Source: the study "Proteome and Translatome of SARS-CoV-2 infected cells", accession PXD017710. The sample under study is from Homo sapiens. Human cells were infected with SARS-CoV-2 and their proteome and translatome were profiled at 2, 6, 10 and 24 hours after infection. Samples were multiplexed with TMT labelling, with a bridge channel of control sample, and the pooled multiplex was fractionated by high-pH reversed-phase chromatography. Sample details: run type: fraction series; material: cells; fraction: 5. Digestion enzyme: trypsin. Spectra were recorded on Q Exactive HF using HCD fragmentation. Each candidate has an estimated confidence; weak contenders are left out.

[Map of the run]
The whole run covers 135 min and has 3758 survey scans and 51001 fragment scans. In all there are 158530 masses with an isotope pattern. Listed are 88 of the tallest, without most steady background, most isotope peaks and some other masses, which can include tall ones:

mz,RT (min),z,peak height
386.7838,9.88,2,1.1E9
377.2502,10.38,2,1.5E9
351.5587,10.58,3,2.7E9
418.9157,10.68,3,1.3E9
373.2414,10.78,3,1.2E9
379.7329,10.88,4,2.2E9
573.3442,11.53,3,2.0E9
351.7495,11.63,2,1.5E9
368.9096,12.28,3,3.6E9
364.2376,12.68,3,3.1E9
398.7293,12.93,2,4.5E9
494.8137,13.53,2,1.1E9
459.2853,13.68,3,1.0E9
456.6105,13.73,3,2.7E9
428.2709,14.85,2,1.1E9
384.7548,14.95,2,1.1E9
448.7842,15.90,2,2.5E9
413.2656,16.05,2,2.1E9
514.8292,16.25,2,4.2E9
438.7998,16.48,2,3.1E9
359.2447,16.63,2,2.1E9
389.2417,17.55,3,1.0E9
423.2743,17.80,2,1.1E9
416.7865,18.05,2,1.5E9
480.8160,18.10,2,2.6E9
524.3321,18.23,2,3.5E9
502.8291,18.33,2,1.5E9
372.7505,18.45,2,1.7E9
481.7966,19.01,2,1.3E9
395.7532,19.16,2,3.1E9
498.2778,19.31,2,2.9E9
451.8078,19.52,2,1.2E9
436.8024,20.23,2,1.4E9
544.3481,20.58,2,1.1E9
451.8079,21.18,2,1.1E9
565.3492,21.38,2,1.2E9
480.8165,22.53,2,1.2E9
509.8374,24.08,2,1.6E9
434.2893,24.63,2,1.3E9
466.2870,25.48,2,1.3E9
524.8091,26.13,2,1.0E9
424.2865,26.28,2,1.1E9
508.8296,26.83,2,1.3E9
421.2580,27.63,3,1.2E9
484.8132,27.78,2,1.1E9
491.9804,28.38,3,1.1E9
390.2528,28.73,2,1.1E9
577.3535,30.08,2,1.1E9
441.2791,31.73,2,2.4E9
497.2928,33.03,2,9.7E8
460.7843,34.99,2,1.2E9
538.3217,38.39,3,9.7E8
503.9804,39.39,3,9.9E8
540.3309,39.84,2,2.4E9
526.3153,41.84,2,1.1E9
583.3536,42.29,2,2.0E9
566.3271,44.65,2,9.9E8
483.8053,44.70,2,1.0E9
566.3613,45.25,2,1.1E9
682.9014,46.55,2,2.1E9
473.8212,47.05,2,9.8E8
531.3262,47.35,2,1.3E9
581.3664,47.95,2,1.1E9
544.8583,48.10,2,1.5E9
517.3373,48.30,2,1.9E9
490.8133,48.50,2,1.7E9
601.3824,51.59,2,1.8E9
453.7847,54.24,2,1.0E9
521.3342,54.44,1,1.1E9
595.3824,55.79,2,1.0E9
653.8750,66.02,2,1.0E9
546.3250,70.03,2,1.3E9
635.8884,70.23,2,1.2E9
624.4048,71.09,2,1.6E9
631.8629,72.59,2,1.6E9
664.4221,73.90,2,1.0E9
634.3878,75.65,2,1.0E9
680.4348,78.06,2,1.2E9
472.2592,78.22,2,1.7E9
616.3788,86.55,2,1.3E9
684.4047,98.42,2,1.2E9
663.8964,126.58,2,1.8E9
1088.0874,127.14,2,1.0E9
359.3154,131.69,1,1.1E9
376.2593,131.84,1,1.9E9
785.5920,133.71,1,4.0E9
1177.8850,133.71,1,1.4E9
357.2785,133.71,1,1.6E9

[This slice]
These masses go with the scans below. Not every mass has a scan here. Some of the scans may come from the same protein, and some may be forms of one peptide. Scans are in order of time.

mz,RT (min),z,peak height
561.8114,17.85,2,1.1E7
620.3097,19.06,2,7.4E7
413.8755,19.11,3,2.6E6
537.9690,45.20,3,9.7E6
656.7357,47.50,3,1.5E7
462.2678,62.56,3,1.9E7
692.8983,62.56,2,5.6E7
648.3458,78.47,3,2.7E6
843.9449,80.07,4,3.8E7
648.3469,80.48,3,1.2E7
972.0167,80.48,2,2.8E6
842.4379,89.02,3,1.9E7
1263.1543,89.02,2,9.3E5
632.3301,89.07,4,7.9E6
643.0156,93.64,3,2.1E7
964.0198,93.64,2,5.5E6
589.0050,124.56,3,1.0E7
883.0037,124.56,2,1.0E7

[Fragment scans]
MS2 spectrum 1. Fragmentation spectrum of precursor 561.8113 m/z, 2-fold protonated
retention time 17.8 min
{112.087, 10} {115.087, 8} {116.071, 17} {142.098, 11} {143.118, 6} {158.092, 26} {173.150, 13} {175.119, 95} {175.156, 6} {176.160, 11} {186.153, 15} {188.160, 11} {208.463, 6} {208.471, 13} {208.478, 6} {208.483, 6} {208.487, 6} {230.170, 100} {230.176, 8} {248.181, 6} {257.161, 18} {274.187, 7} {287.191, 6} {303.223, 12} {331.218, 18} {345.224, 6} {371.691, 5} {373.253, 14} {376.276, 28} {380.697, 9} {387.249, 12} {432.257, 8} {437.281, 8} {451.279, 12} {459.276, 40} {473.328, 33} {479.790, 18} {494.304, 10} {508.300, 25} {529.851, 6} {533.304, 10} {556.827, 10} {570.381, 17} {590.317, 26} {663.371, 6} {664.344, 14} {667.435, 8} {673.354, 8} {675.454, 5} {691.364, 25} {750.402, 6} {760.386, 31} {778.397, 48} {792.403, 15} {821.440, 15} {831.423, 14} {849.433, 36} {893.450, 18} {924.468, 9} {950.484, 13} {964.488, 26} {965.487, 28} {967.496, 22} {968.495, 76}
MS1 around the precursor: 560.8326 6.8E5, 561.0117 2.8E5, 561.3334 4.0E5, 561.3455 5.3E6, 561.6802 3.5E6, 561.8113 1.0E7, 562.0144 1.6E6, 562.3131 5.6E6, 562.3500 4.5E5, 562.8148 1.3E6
Annotation: 112.087 is R-NH3 immonium | 158.092 is y1-NH3 | 175.119 is y1 | 230.170 is cleaved tag | 257.161 is y2-NH3 | 274.187 is y2 | 303.223 is a1 | 331.218 is b1 | 345.224 is y3 | 432.257 is y4 | 459.276 is b2 | 533.304 is y5 | 590.317 is b3 | 663.371 is a4 | 664.344 is y6 | 673.354 is b4-H2O | 691.364 is b4 | 750.402 is a5 | 760.386 is b5-H2O | 778.397 is b5 | 792.403 is y7 | 821.440 is a6 | 831.423 is b6-H2O | 849.433 is b6
Candidate sequences:
- (tmt)-TQMTSAVR	very high, 99%
Source protein: DNA-dependent protein kinase catalytic subunit (PRKDC, P78527)

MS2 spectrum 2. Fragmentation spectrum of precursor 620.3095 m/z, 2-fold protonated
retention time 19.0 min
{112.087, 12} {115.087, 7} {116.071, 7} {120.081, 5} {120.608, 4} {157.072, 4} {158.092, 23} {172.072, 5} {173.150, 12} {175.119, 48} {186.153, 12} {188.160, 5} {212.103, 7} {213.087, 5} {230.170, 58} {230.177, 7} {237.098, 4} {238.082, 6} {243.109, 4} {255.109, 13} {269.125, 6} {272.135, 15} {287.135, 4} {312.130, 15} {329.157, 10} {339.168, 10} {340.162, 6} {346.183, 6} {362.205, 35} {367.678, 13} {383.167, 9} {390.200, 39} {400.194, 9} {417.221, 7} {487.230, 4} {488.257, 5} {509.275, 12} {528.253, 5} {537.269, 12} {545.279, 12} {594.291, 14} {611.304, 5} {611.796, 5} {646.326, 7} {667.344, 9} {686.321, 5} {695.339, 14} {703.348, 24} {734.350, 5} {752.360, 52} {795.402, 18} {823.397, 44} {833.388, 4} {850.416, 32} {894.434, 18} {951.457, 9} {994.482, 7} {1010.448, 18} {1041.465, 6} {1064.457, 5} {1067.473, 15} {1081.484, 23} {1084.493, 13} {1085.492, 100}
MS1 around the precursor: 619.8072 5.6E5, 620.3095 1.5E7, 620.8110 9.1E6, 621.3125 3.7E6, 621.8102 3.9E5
Annotation: 112.087 is R-NH3 immonium | 120.081 is F immonium | 158.092 is y1-NH3 | 172.072 is internal-GN | 175.119 is y1 | 230.170 is cleaved tag | 243.109 is internal-AGN | 272.135 is y2-NH3 | 287.135 is internal-GTGA | 329.157 is y3-NH3 | 346.183 is y3 | 362.205 is a1 | 390.200 is b1 | 400.194 is y4-NH3 | 417.221 is y4 | 488.257 is y5 | 509.275 is a2 | 528.253 is y6-NH3 | 537.269 is b2 | 545.279 is y6 | 594.291 is b3 | 611.304 is prec-H2O++ | 611.796 is prec-NH3++ | 646.326 is y7 | 667.344 is a4 | 686.321 is y8-NH3 | 695.339 is b4 | 703.348 is y8 | 734.350 is b5-H2O | 752.360 is b5 | 795.402 is a6 | 823.397 is b6 | 833.388 is y9-NH3 | 850.416 is y9 | 894.434 is b7 | 951.457 is b8
Candidate sequences:
- (tmt)-C(cam)FGTGAAGNR	very high, 99%
Source protein: DNA-dependent protein kinase catalytic subunit (PRKDC, P78527)

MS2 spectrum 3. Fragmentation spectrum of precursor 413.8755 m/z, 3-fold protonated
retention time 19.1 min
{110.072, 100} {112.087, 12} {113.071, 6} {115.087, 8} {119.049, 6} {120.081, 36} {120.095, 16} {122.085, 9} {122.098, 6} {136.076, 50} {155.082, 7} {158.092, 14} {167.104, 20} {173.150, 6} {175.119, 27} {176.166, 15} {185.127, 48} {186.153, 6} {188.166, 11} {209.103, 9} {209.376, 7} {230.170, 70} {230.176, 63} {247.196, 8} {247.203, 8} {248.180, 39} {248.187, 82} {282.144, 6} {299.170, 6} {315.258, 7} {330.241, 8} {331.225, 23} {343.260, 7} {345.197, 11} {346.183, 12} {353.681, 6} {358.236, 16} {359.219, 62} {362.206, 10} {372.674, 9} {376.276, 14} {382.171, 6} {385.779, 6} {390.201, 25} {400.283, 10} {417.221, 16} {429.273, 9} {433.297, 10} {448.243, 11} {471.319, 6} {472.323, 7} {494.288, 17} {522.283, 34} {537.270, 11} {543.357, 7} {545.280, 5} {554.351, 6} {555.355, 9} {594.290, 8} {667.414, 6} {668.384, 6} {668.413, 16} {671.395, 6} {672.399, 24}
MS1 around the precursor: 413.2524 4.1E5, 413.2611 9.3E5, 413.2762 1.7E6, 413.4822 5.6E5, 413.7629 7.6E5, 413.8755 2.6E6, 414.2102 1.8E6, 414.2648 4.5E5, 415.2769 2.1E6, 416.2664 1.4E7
The same neutral mass as scan 2, in a different charge state and at about the same time. The peaks in common include scan 2's b1, b2, b3, y1, y3, y4 and y6.
Annotation: 112.087 is R-NH3 immonium | 120.081 is F immonium | 158.092 is y1-NH3 | 175.119 is y1 | 230.170 is cleaved tag | 346.183 is y3 | 362.206 is a1 | 390.201 is b1 | 417.221 is y4 | 537.270 is b2 | 545.280 is y6 | 594.290 is b3
Candidate sequences:
- (tmt)-C(cam)FGTGAAGNR	high, 90%
Source protein: DNA-dependent protein kinase catalytic subunit (PRKDC, P78527)

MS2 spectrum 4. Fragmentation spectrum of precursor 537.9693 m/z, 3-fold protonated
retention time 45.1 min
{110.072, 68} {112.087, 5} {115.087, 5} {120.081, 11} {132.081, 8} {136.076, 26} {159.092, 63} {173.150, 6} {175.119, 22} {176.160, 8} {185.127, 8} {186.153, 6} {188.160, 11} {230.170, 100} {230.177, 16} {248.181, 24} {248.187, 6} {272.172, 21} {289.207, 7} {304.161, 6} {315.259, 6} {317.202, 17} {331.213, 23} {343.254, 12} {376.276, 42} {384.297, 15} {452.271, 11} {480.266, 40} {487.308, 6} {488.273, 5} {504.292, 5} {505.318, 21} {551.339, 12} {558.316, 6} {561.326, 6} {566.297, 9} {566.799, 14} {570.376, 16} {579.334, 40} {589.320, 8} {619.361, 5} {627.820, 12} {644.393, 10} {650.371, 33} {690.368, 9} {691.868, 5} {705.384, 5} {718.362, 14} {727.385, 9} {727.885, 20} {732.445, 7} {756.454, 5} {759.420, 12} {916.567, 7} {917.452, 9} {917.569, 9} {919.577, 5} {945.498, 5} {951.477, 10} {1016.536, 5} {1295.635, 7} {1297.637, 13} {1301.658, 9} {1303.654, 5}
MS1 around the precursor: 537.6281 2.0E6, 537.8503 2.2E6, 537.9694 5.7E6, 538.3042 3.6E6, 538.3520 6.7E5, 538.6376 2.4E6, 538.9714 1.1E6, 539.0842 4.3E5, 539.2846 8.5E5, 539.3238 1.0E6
Annotation: 112.087 is R-NH3 immonium | 136.076 is Y immonium | 159.092 is W immonium | 230.170 is cleaved tag | 289.207 is a1 | 317.202 is b1 | 331.213 is y3++ | 376.276 is y1 | 452.271 is a2 | 480.266 is b2 | 487.308 is y2-H2O | 505.318 is y2 | 551.339 is a3 | 561.326 is b3-H2O | 579.334 is b3 | 644.393 is y3-NH3 | 650.371 is b4 | 759.420 is y4-NH3 | 945.498 is y5-NH3 | 951.477 is b6 | 1016.536 is y6-NH3
Candidate sequences:
- (tmt)-SYVAWDREK(tmt)	very high, 99%
Source protein: DNA-dependent protein kinase catalytic subunit (PRKDC, P78527)

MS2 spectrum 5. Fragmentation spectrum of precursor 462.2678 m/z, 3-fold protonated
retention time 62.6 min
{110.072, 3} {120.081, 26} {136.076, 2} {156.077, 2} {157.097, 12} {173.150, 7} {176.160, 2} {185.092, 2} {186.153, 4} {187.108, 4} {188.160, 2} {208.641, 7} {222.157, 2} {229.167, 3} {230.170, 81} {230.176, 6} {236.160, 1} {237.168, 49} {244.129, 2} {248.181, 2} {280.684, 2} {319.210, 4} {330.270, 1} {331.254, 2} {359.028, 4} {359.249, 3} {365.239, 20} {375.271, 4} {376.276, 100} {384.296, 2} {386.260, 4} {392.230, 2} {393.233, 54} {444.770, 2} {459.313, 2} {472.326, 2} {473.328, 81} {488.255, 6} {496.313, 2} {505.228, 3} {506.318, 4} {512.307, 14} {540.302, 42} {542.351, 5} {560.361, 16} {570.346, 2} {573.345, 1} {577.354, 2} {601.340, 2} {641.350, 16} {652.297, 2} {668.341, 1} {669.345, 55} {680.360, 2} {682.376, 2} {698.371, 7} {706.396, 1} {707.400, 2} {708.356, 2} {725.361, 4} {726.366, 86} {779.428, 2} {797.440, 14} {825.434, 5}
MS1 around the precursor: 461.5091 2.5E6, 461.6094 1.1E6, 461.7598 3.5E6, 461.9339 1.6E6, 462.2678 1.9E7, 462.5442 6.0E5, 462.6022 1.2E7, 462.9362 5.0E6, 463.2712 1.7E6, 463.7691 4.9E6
Annotation: 120.081 is F immonium | 136.076 is Y immonium | 157.097 is internal-GV | 185.092 is internal-SP | 187.108 is internal-VS | 230.170 is cleaved tag | 237.168 is y2++ | 244.129 is internal-GVS | 280.684 is y3++ | 359.249 is y1-NH3 | 365.239 is a1 | 376.276 is y1 | 393.233 is b1 | 473.328 is y2 | 512.307 is a2 | 540.302 is b2 | 542.351 is y3-H2O | 560.361 is y3 | 641.350 is a3 | 669.345 is b3 | 698.371 is a4 | 708.356 is b4-H2O | 726.366 is b4 | 797.440 is a5 | 825.434 is b5
Candidate sequences:
- (tmt)-YFEGVSPK(tmt)	very high, 99%
Source protein: DNA-dependent protein kinase catalytic subunit (PRKDC, P78527)

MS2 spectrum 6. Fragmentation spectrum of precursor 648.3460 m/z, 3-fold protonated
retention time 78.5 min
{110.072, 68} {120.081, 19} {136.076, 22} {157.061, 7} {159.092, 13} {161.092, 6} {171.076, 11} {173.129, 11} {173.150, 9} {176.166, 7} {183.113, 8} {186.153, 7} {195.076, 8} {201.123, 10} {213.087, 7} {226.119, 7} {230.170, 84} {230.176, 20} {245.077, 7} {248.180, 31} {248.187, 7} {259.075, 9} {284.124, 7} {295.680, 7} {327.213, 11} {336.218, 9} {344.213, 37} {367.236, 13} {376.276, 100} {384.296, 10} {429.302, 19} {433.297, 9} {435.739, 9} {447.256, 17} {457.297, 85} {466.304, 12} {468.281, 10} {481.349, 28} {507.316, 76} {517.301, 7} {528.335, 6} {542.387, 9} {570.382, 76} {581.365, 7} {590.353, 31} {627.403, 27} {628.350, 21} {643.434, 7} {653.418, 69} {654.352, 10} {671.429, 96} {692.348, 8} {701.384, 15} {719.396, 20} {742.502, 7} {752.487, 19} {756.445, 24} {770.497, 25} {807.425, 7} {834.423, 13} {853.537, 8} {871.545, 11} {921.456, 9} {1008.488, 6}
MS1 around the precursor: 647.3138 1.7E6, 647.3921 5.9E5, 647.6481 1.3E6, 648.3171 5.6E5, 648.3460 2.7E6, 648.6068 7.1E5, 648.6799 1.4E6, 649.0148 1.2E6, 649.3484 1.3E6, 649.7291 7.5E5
Annotation: 173.129 is internal-TV-CO | 183.113 is internal-TV-H2O | 201.123 is internal-TV | 230.170 is cleaved tag | 245.077 is internal-DE | 344.213 is b1 | 376.276 is y1 | 429.302 is a2 | 457.297 is b2 | 507.316 is y2 | 542.387 is a3 | 570.382 is b3 | 590.353 is y3-CH4SO | 643.434 is a4 | 653.418 is b4-H2O | 654.352 is y3 | 671.429 is b4 | 719.396 is y4-CH4SO | 742.502 is a5 | 752.487 is b5-H2O | 770.497 is b5 | 834.423 is y5-CH4SO | 853.537 is b6-H2O | 871.545 is b6 | 921.456 is y6-CH4SO | 1008.488 is y7-CH4SO
Candidate sequences:
- (tmt)-NLLTVTSSDEM(ox)MK(tmt)	very high, 98%
Source protein: DNA-dependent protein kinase catalytic subunit (PRKDC, P78527)

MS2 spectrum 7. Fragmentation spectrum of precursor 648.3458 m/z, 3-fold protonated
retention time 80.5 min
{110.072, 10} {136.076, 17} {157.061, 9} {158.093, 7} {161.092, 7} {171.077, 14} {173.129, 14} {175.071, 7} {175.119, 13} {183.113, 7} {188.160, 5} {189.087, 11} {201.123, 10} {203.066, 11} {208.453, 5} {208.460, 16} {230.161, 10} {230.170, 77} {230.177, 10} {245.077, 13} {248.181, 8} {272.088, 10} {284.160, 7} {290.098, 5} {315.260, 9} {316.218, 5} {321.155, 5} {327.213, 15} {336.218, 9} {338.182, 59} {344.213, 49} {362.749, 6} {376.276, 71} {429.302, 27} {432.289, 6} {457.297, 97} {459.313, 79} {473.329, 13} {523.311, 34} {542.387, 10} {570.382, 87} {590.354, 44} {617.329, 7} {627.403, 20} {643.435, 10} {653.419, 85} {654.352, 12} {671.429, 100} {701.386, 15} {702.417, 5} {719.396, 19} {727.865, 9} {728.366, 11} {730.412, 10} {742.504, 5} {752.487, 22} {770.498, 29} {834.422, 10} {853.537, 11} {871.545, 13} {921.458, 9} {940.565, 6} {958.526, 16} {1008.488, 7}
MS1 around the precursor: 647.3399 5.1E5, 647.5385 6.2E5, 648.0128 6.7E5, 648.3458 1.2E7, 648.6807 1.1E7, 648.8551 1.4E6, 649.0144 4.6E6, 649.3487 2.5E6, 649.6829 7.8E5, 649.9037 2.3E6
The same precursor as scan 6, but 2 min later. A modification may sit on another residue here, which would move the fragments between the two sites. Shared peaks include scan 6's b1, b2, b3, b4, b5, b6, y1 and y3.
Annotation: 157.061 is internal-SS-H2O | 161.092 is internal-TS-CO | 171.077 is internal-TS-H2O | 173.129 is internal-TV-CO | 175.071 is internal-SS | 183.113 is internal-TV-H2O | 189.087 is internal-TS | 201.123 is internal-TV | 203.066 is internal-SD | 230.170 is cleaved tag | 245.077 is internal-DE | 272.088 is internal-SSD-H2O | 290.098 is internal-SSD | 316.218 is a1 | 344.213 is b1 | 376.276 is y1 | 429.302 is a2 | 457.297 is b2 | 459.313 is y2-CH4SO | 523.311 is y2 | 542.387 is a3 | 570.382 is b3 | 590.354 is y3-CH4SO | 643.435 is a4 | 653.419 is b4-H2O | 654.352 is y3 | 671.429 is b4 | 719.396 is y4-CH4SO | 742.504 is a5 | 752.487 is b5-H2O | 770.498 is b5 | 834.422 is y5-CH4SO | 853.537 is b6-H2O | 871.545 is b6 | 921.458 is y6-CH4SO | 940.565 is b7-H2O | 1008.488 is y7-CH4SO
Candidate sequences:
- (tmt)-NLLTVTSSDEMM(ox)K(tmt)	high, 95%
Source protein: DNA-dependent protein kinase catalytic subunit (PRKDC, P78527)

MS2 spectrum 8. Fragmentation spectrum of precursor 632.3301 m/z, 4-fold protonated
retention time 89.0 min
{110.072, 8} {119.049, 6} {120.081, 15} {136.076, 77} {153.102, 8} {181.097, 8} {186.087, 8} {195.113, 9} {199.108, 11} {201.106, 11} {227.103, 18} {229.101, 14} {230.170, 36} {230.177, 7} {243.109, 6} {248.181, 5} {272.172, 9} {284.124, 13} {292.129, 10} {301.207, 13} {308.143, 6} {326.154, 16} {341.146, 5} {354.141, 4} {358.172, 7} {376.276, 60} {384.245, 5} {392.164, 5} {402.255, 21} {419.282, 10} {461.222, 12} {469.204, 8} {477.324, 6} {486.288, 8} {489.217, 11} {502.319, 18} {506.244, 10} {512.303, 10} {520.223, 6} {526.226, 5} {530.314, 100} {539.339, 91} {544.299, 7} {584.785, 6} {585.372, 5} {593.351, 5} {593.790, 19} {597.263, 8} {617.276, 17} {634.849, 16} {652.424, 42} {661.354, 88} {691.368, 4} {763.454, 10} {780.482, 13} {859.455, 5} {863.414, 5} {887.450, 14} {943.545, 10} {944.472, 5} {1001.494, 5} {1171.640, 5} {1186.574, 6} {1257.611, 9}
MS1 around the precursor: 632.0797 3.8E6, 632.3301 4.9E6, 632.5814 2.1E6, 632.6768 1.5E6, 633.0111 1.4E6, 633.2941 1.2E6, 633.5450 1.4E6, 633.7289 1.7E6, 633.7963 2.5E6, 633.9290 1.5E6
Annotation: 136.076 is Y immonium | 186.087 is internal-GQ | 195.113 is internal-PP | 199.108 is internal-PE-CO | 201.106 is internal-MP-CO | 227.103 is internal-PE | 229.101 is internal-MP | 230.170 is cleaved tag | 243.109 is internal-GGQ | 284.124 is internal-PEG | 292.129 is internal-YQ | 301.207 is b1 | 326.154 is internal-PPM | 341.146 is internal-PEGG | 376.276 is y1 | 384.245 is b2-H2O | 392.164 is internal-PMY | 402.255 is b2 | 469.204 is internal-PEGGQ | 489.217 is internal-PPMY | 502.319 is a3 | 512.303 is b3-H2O | 520.223 is internal-PMYQ | 526.226 is internal-PEGGQG | 530.314 is b3 | 539.339 is y2 | 617.276 is internal-PPMYQ | 634.849 is y8++ | 652.424 is y3 | 661.354 is b4 | 763.454 is y4-NH3 | 780.482 is y4 | 859.455 is a6 | 887.450 is b6 | 943.545 is y5 | 944.472 is b7 | 1001.494 is b8 | 1171.640 is y7 | 1186.574 is b10 | 1257.611 is b11
Candidate sequences:
- (tmt)-ATQMPEGGQGAPPMYQLYK(tmt) with an M+1 precursor	very high, 99%
Source protein: DNA-dependent protein kinase catalytic subunit (PRKDC, P78527)

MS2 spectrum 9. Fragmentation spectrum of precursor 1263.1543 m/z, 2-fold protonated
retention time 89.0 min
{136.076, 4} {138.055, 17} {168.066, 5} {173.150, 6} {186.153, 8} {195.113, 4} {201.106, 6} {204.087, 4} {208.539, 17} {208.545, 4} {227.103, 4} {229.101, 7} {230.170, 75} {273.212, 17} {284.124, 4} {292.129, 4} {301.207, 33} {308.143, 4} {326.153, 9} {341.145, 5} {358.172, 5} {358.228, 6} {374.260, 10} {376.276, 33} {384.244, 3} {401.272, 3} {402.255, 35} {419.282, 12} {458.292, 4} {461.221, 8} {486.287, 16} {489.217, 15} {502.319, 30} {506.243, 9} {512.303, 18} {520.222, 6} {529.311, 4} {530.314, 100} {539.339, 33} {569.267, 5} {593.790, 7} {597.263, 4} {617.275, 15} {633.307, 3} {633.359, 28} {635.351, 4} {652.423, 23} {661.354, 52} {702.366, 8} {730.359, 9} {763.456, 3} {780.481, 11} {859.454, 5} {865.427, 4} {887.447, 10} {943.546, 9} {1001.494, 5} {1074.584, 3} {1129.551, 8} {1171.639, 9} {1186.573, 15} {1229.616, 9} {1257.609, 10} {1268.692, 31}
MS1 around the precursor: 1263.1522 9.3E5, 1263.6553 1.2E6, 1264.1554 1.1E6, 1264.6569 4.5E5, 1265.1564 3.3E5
Annotation: 136.076 is Y immonium | 195.113 is internal-PP | 201.106 is internal-MP-CO | 227.103 is internal-PE | 229.101 is internal-MP | 230.170 is cleaved tag | 273.212 is a1 | 284.124 is internal-PEG | 292.129 is internal-YQ | 301.207 is b1 | 326.153 is internal-PPM | 341.145 is internal-PEGG | 374.260 is a2 | 376.276 is y1 | 384.244 is b2-H2O | 402.255 is b2 | 489.217 is internal-PPMY | 502.319 is a3 | 512.303 is b3-H2O | 520.222 is internal-PMYQ | 530.314 is b3 | 539.339 is y2 | 617.275 is internal-PPMYQ | 633.307 is internal-PMYQL | 633.359 is a4 | 652.423 is y3 | 661.354 is b4 | 730.359 is internal-PPMYQL | 763.456 is y4-NH3 | 780.481 is y4 | 859.454 is a6 | 887.447 is b6 | 943.546 is y5 | 1001.494 is b8 | 1074.584 is y6 | 1129.551 is b9 | 1171.639 is y7 | 1186.573 is b10 | 1229.616 is a11 | 1257.609 is b11 | 1268.692 is y8
Candidate sequences:
- (tmt)-ATQMPEGGQGAPPMYQLYK(tmt)	very high, 99%
Source protein: DNA-dependent protein kinase catalytic subunit (PRKDC, P78527)

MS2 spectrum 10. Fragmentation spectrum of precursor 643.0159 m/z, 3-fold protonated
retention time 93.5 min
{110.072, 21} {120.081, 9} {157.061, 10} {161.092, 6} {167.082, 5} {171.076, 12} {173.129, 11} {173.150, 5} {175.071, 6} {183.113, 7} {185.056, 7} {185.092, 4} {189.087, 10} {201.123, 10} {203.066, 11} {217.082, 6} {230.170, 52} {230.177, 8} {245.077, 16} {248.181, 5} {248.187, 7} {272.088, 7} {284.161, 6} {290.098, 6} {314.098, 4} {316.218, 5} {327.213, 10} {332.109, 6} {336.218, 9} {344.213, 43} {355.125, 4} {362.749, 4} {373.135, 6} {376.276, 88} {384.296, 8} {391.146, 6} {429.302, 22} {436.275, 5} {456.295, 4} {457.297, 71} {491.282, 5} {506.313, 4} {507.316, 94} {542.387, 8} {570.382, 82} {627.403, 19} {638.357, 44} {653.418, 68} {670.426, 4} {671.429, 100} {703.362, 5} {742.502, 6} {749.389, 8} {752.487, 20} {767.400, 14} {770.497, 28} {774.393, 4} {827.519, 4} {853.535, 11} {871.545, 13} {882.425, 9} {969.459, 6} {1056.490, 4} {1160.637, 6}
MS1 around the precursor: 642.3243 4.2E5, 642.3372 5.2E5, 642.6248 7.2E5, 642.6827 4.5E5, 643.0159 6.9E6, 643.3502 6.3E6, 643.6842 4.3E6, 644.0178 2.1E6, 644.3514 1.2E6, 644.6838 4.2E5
Compared with scan 7, the neutral mass is about 15.99 Da lighter. The peaks in common include that scan's b1, b2, b3, b4, b5, b6 and y1. Moved by the same mass: scan 7's y2 to 507.316, y3 to 638.357.
Annotation: 157.061 is internal-SS-H2O | 161.092 is internal-TS-CO | 171.076 is internal-TS-H2O | 173.129 is internal-TV-CO | 175.071 is internal-SS | 183.113 is internal-TV-H2O | 185.056 is internal-SD-H2O | 189.087 is internal-TS | 201.123 is internal-TV | 203.066 is internal-SD | 217.082 is internal-DE-CO | 230.170 is cleaved tag | 245.077 is internal-DE | 272.088 is internal-SSD-H2O | 290.098 is internal-SSD | 314.098 is internal-SDE-H2O | 316.218 is a1 | 332.109 is internal-SDE | 344.213 is b1 | 376.276 is y1 | 391.146 is internal-TSSD | 429.302 is a2 | 457.297 is b2 | 507.316 is y2 | 542.387 is a3 | 570.382 is b3 | 638.357 is y3 | 653.418 is b4-H2O | 671.429 is b4 | 742.502 is a5 | 749.389 is y4-H2O | 752.487 is b5-H2O | 767.400 is y4 | 770.497 is b5 | 853.535 is b6-H2O | 871.545 is b6 | 882.425 is y5 | 969.459 is y6 | 1056.490 is y7 | 1160.637 is b9
Candidate sequences:
- (tmt)-NLLTVTSSDEMMK(tmt)	very high, 99%
Source protein: DNA-dependent protein kinase catalytic subunit (PRKDC, P78527)

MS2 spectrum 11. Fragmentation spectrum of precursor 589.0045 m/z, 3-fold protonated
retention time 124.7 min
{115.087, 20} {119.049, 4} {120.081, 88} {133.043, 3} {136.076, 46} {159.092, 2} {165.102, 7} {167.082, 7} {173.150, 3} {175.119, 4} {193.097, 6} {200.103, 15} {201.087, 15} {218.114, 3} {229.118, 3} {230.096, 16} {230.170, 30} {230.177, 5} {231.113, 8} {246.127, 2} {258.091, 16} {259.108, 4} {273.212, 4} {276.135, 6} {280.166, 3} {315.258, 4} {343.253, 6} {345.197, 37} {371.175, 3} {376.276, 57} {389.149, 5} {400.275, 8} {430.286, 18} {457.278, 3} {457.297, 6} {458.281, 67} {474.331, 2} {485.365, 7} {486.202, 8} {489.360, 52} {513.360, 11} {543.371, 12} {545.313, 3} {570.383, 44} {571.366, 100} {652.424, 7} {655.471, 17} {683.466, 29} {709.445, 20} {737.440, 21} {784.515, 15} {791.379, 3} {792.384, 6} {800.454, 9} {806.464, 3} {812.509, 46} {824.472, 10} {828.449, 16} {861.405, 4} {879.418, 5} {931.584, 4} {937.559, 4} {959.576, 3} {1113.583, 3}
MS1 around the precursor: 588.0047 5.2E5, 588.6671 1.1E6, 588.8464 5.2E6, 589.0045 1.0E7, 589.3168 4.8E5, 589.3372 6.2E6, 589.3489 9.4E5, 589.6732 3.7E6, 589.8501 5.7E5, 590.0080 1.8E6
Annotation: 133.043 is C(cam) immonium | 136.076 is Y immonium | 229.118 is internal-LD | 230.096 is internal-PC(cam)-CO | 230.170 is cleaved tag | 258.091 is internal-PC(cam) | 345.197 is b1 | 371.175 is internal-LPC(cam) | 376.276 is y1 | 389.149 is internal-C(cam)LD | 430.286 is a2 | 458.281 is b2 | 486.202 is internal-PC(cam)LD | 489.360 is y2 | 543.371 is a3 | 571.366 is b3 | 652.424 is y3 | 709.445 is y4 | 800.454 is a5 | 806.464 is y5-H2O | 824.472 is y5 | 828.449 is b5 | 937.559 is y6 | 1113.583 is b8
Candidate sequences:
- (tmt)-DILPC(cam)LDGYLK(tmt)	very high, 99%
Source protein: DNA-dependent protein kinase catalytic subunit (PRKDC, P78527)
Likely interfering peptide: (tmt)-LGLGLEFQA/2 at m/z 588.85, with 218.114 is y2 | 400.275 is b2 | 513.360 is b3 | 570.383 is b4 | 683.466 is b5 | 812.509 is b6 | 959.576 is b7

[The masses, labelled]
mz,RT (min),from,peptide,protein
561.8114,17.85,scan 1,(tmt)-TQMTSAVR,PRKDC
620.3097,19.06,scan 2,(tmt)-C(cam)FGTGAAGNR,PRKDC
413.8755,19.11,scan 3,(tmt)-C(cam)FGTGAAGNR,PRKDC
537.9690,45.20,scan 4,(tmt)-SYVAWDREK(tmt),PRKDC
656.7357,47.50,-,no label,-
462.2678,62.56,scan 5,(tmt)-YFEGVSPK(tmt),PRKDC
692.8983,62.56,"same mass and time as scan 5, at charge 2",(tmt)-YFEGVSPK(tmt),PRKDC
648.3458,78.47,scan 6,(tmt)-NLLTVTSSDEM(ox)MK(tmt),PRKDC
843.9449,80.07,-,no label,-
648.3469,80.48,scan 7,(tmt)-NLLTVTSSDEMM(ox)K(tmt),PRKDC
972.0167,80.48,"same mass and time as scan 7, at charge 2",(tmt)-NLLTVTSSDEMM(ox)K(tmt),PRKDC
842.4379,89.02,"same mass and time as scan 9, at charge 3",(tmt)-ATQMPEGGQGAPPMYQLYK(tmt),PRKDC
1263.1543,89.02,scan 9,(tmt)-ATQMPEGGQGAPPMYQLYK(tmt),PRKDC
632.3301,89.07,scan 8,(tmt)-ATQMPEGGQGAPPMYQLYK(tmt) with an M+1 precursor,PRKDC
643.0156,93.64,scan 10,(tmt)-NLLTVTSSDEMMK(tmt),PRKDC
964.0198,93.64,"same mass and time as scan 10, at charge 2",(tmt)-NLLTVTSSDEMMK(tmt),PRKDC
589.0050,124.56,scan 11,(tmt)-DILPC(cam)LDGYLK(tmt),PRKDC
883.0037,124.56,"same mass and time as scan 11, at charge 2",(tmt)-DILPC(cam)LDGYLK(tmt),PRKDC

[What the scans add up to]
- Scans 1, 2, 3, 4, 5, 6, 7, 8, 9, 10 and 11: 7 peptides of DNA-dependent protein kinase catalytic subunit (PRKDC, P78527). These scans cover residues 206-213, 682-689, 791-801, 869-890, 945-963 and 1312-1321 of its 4128 residues.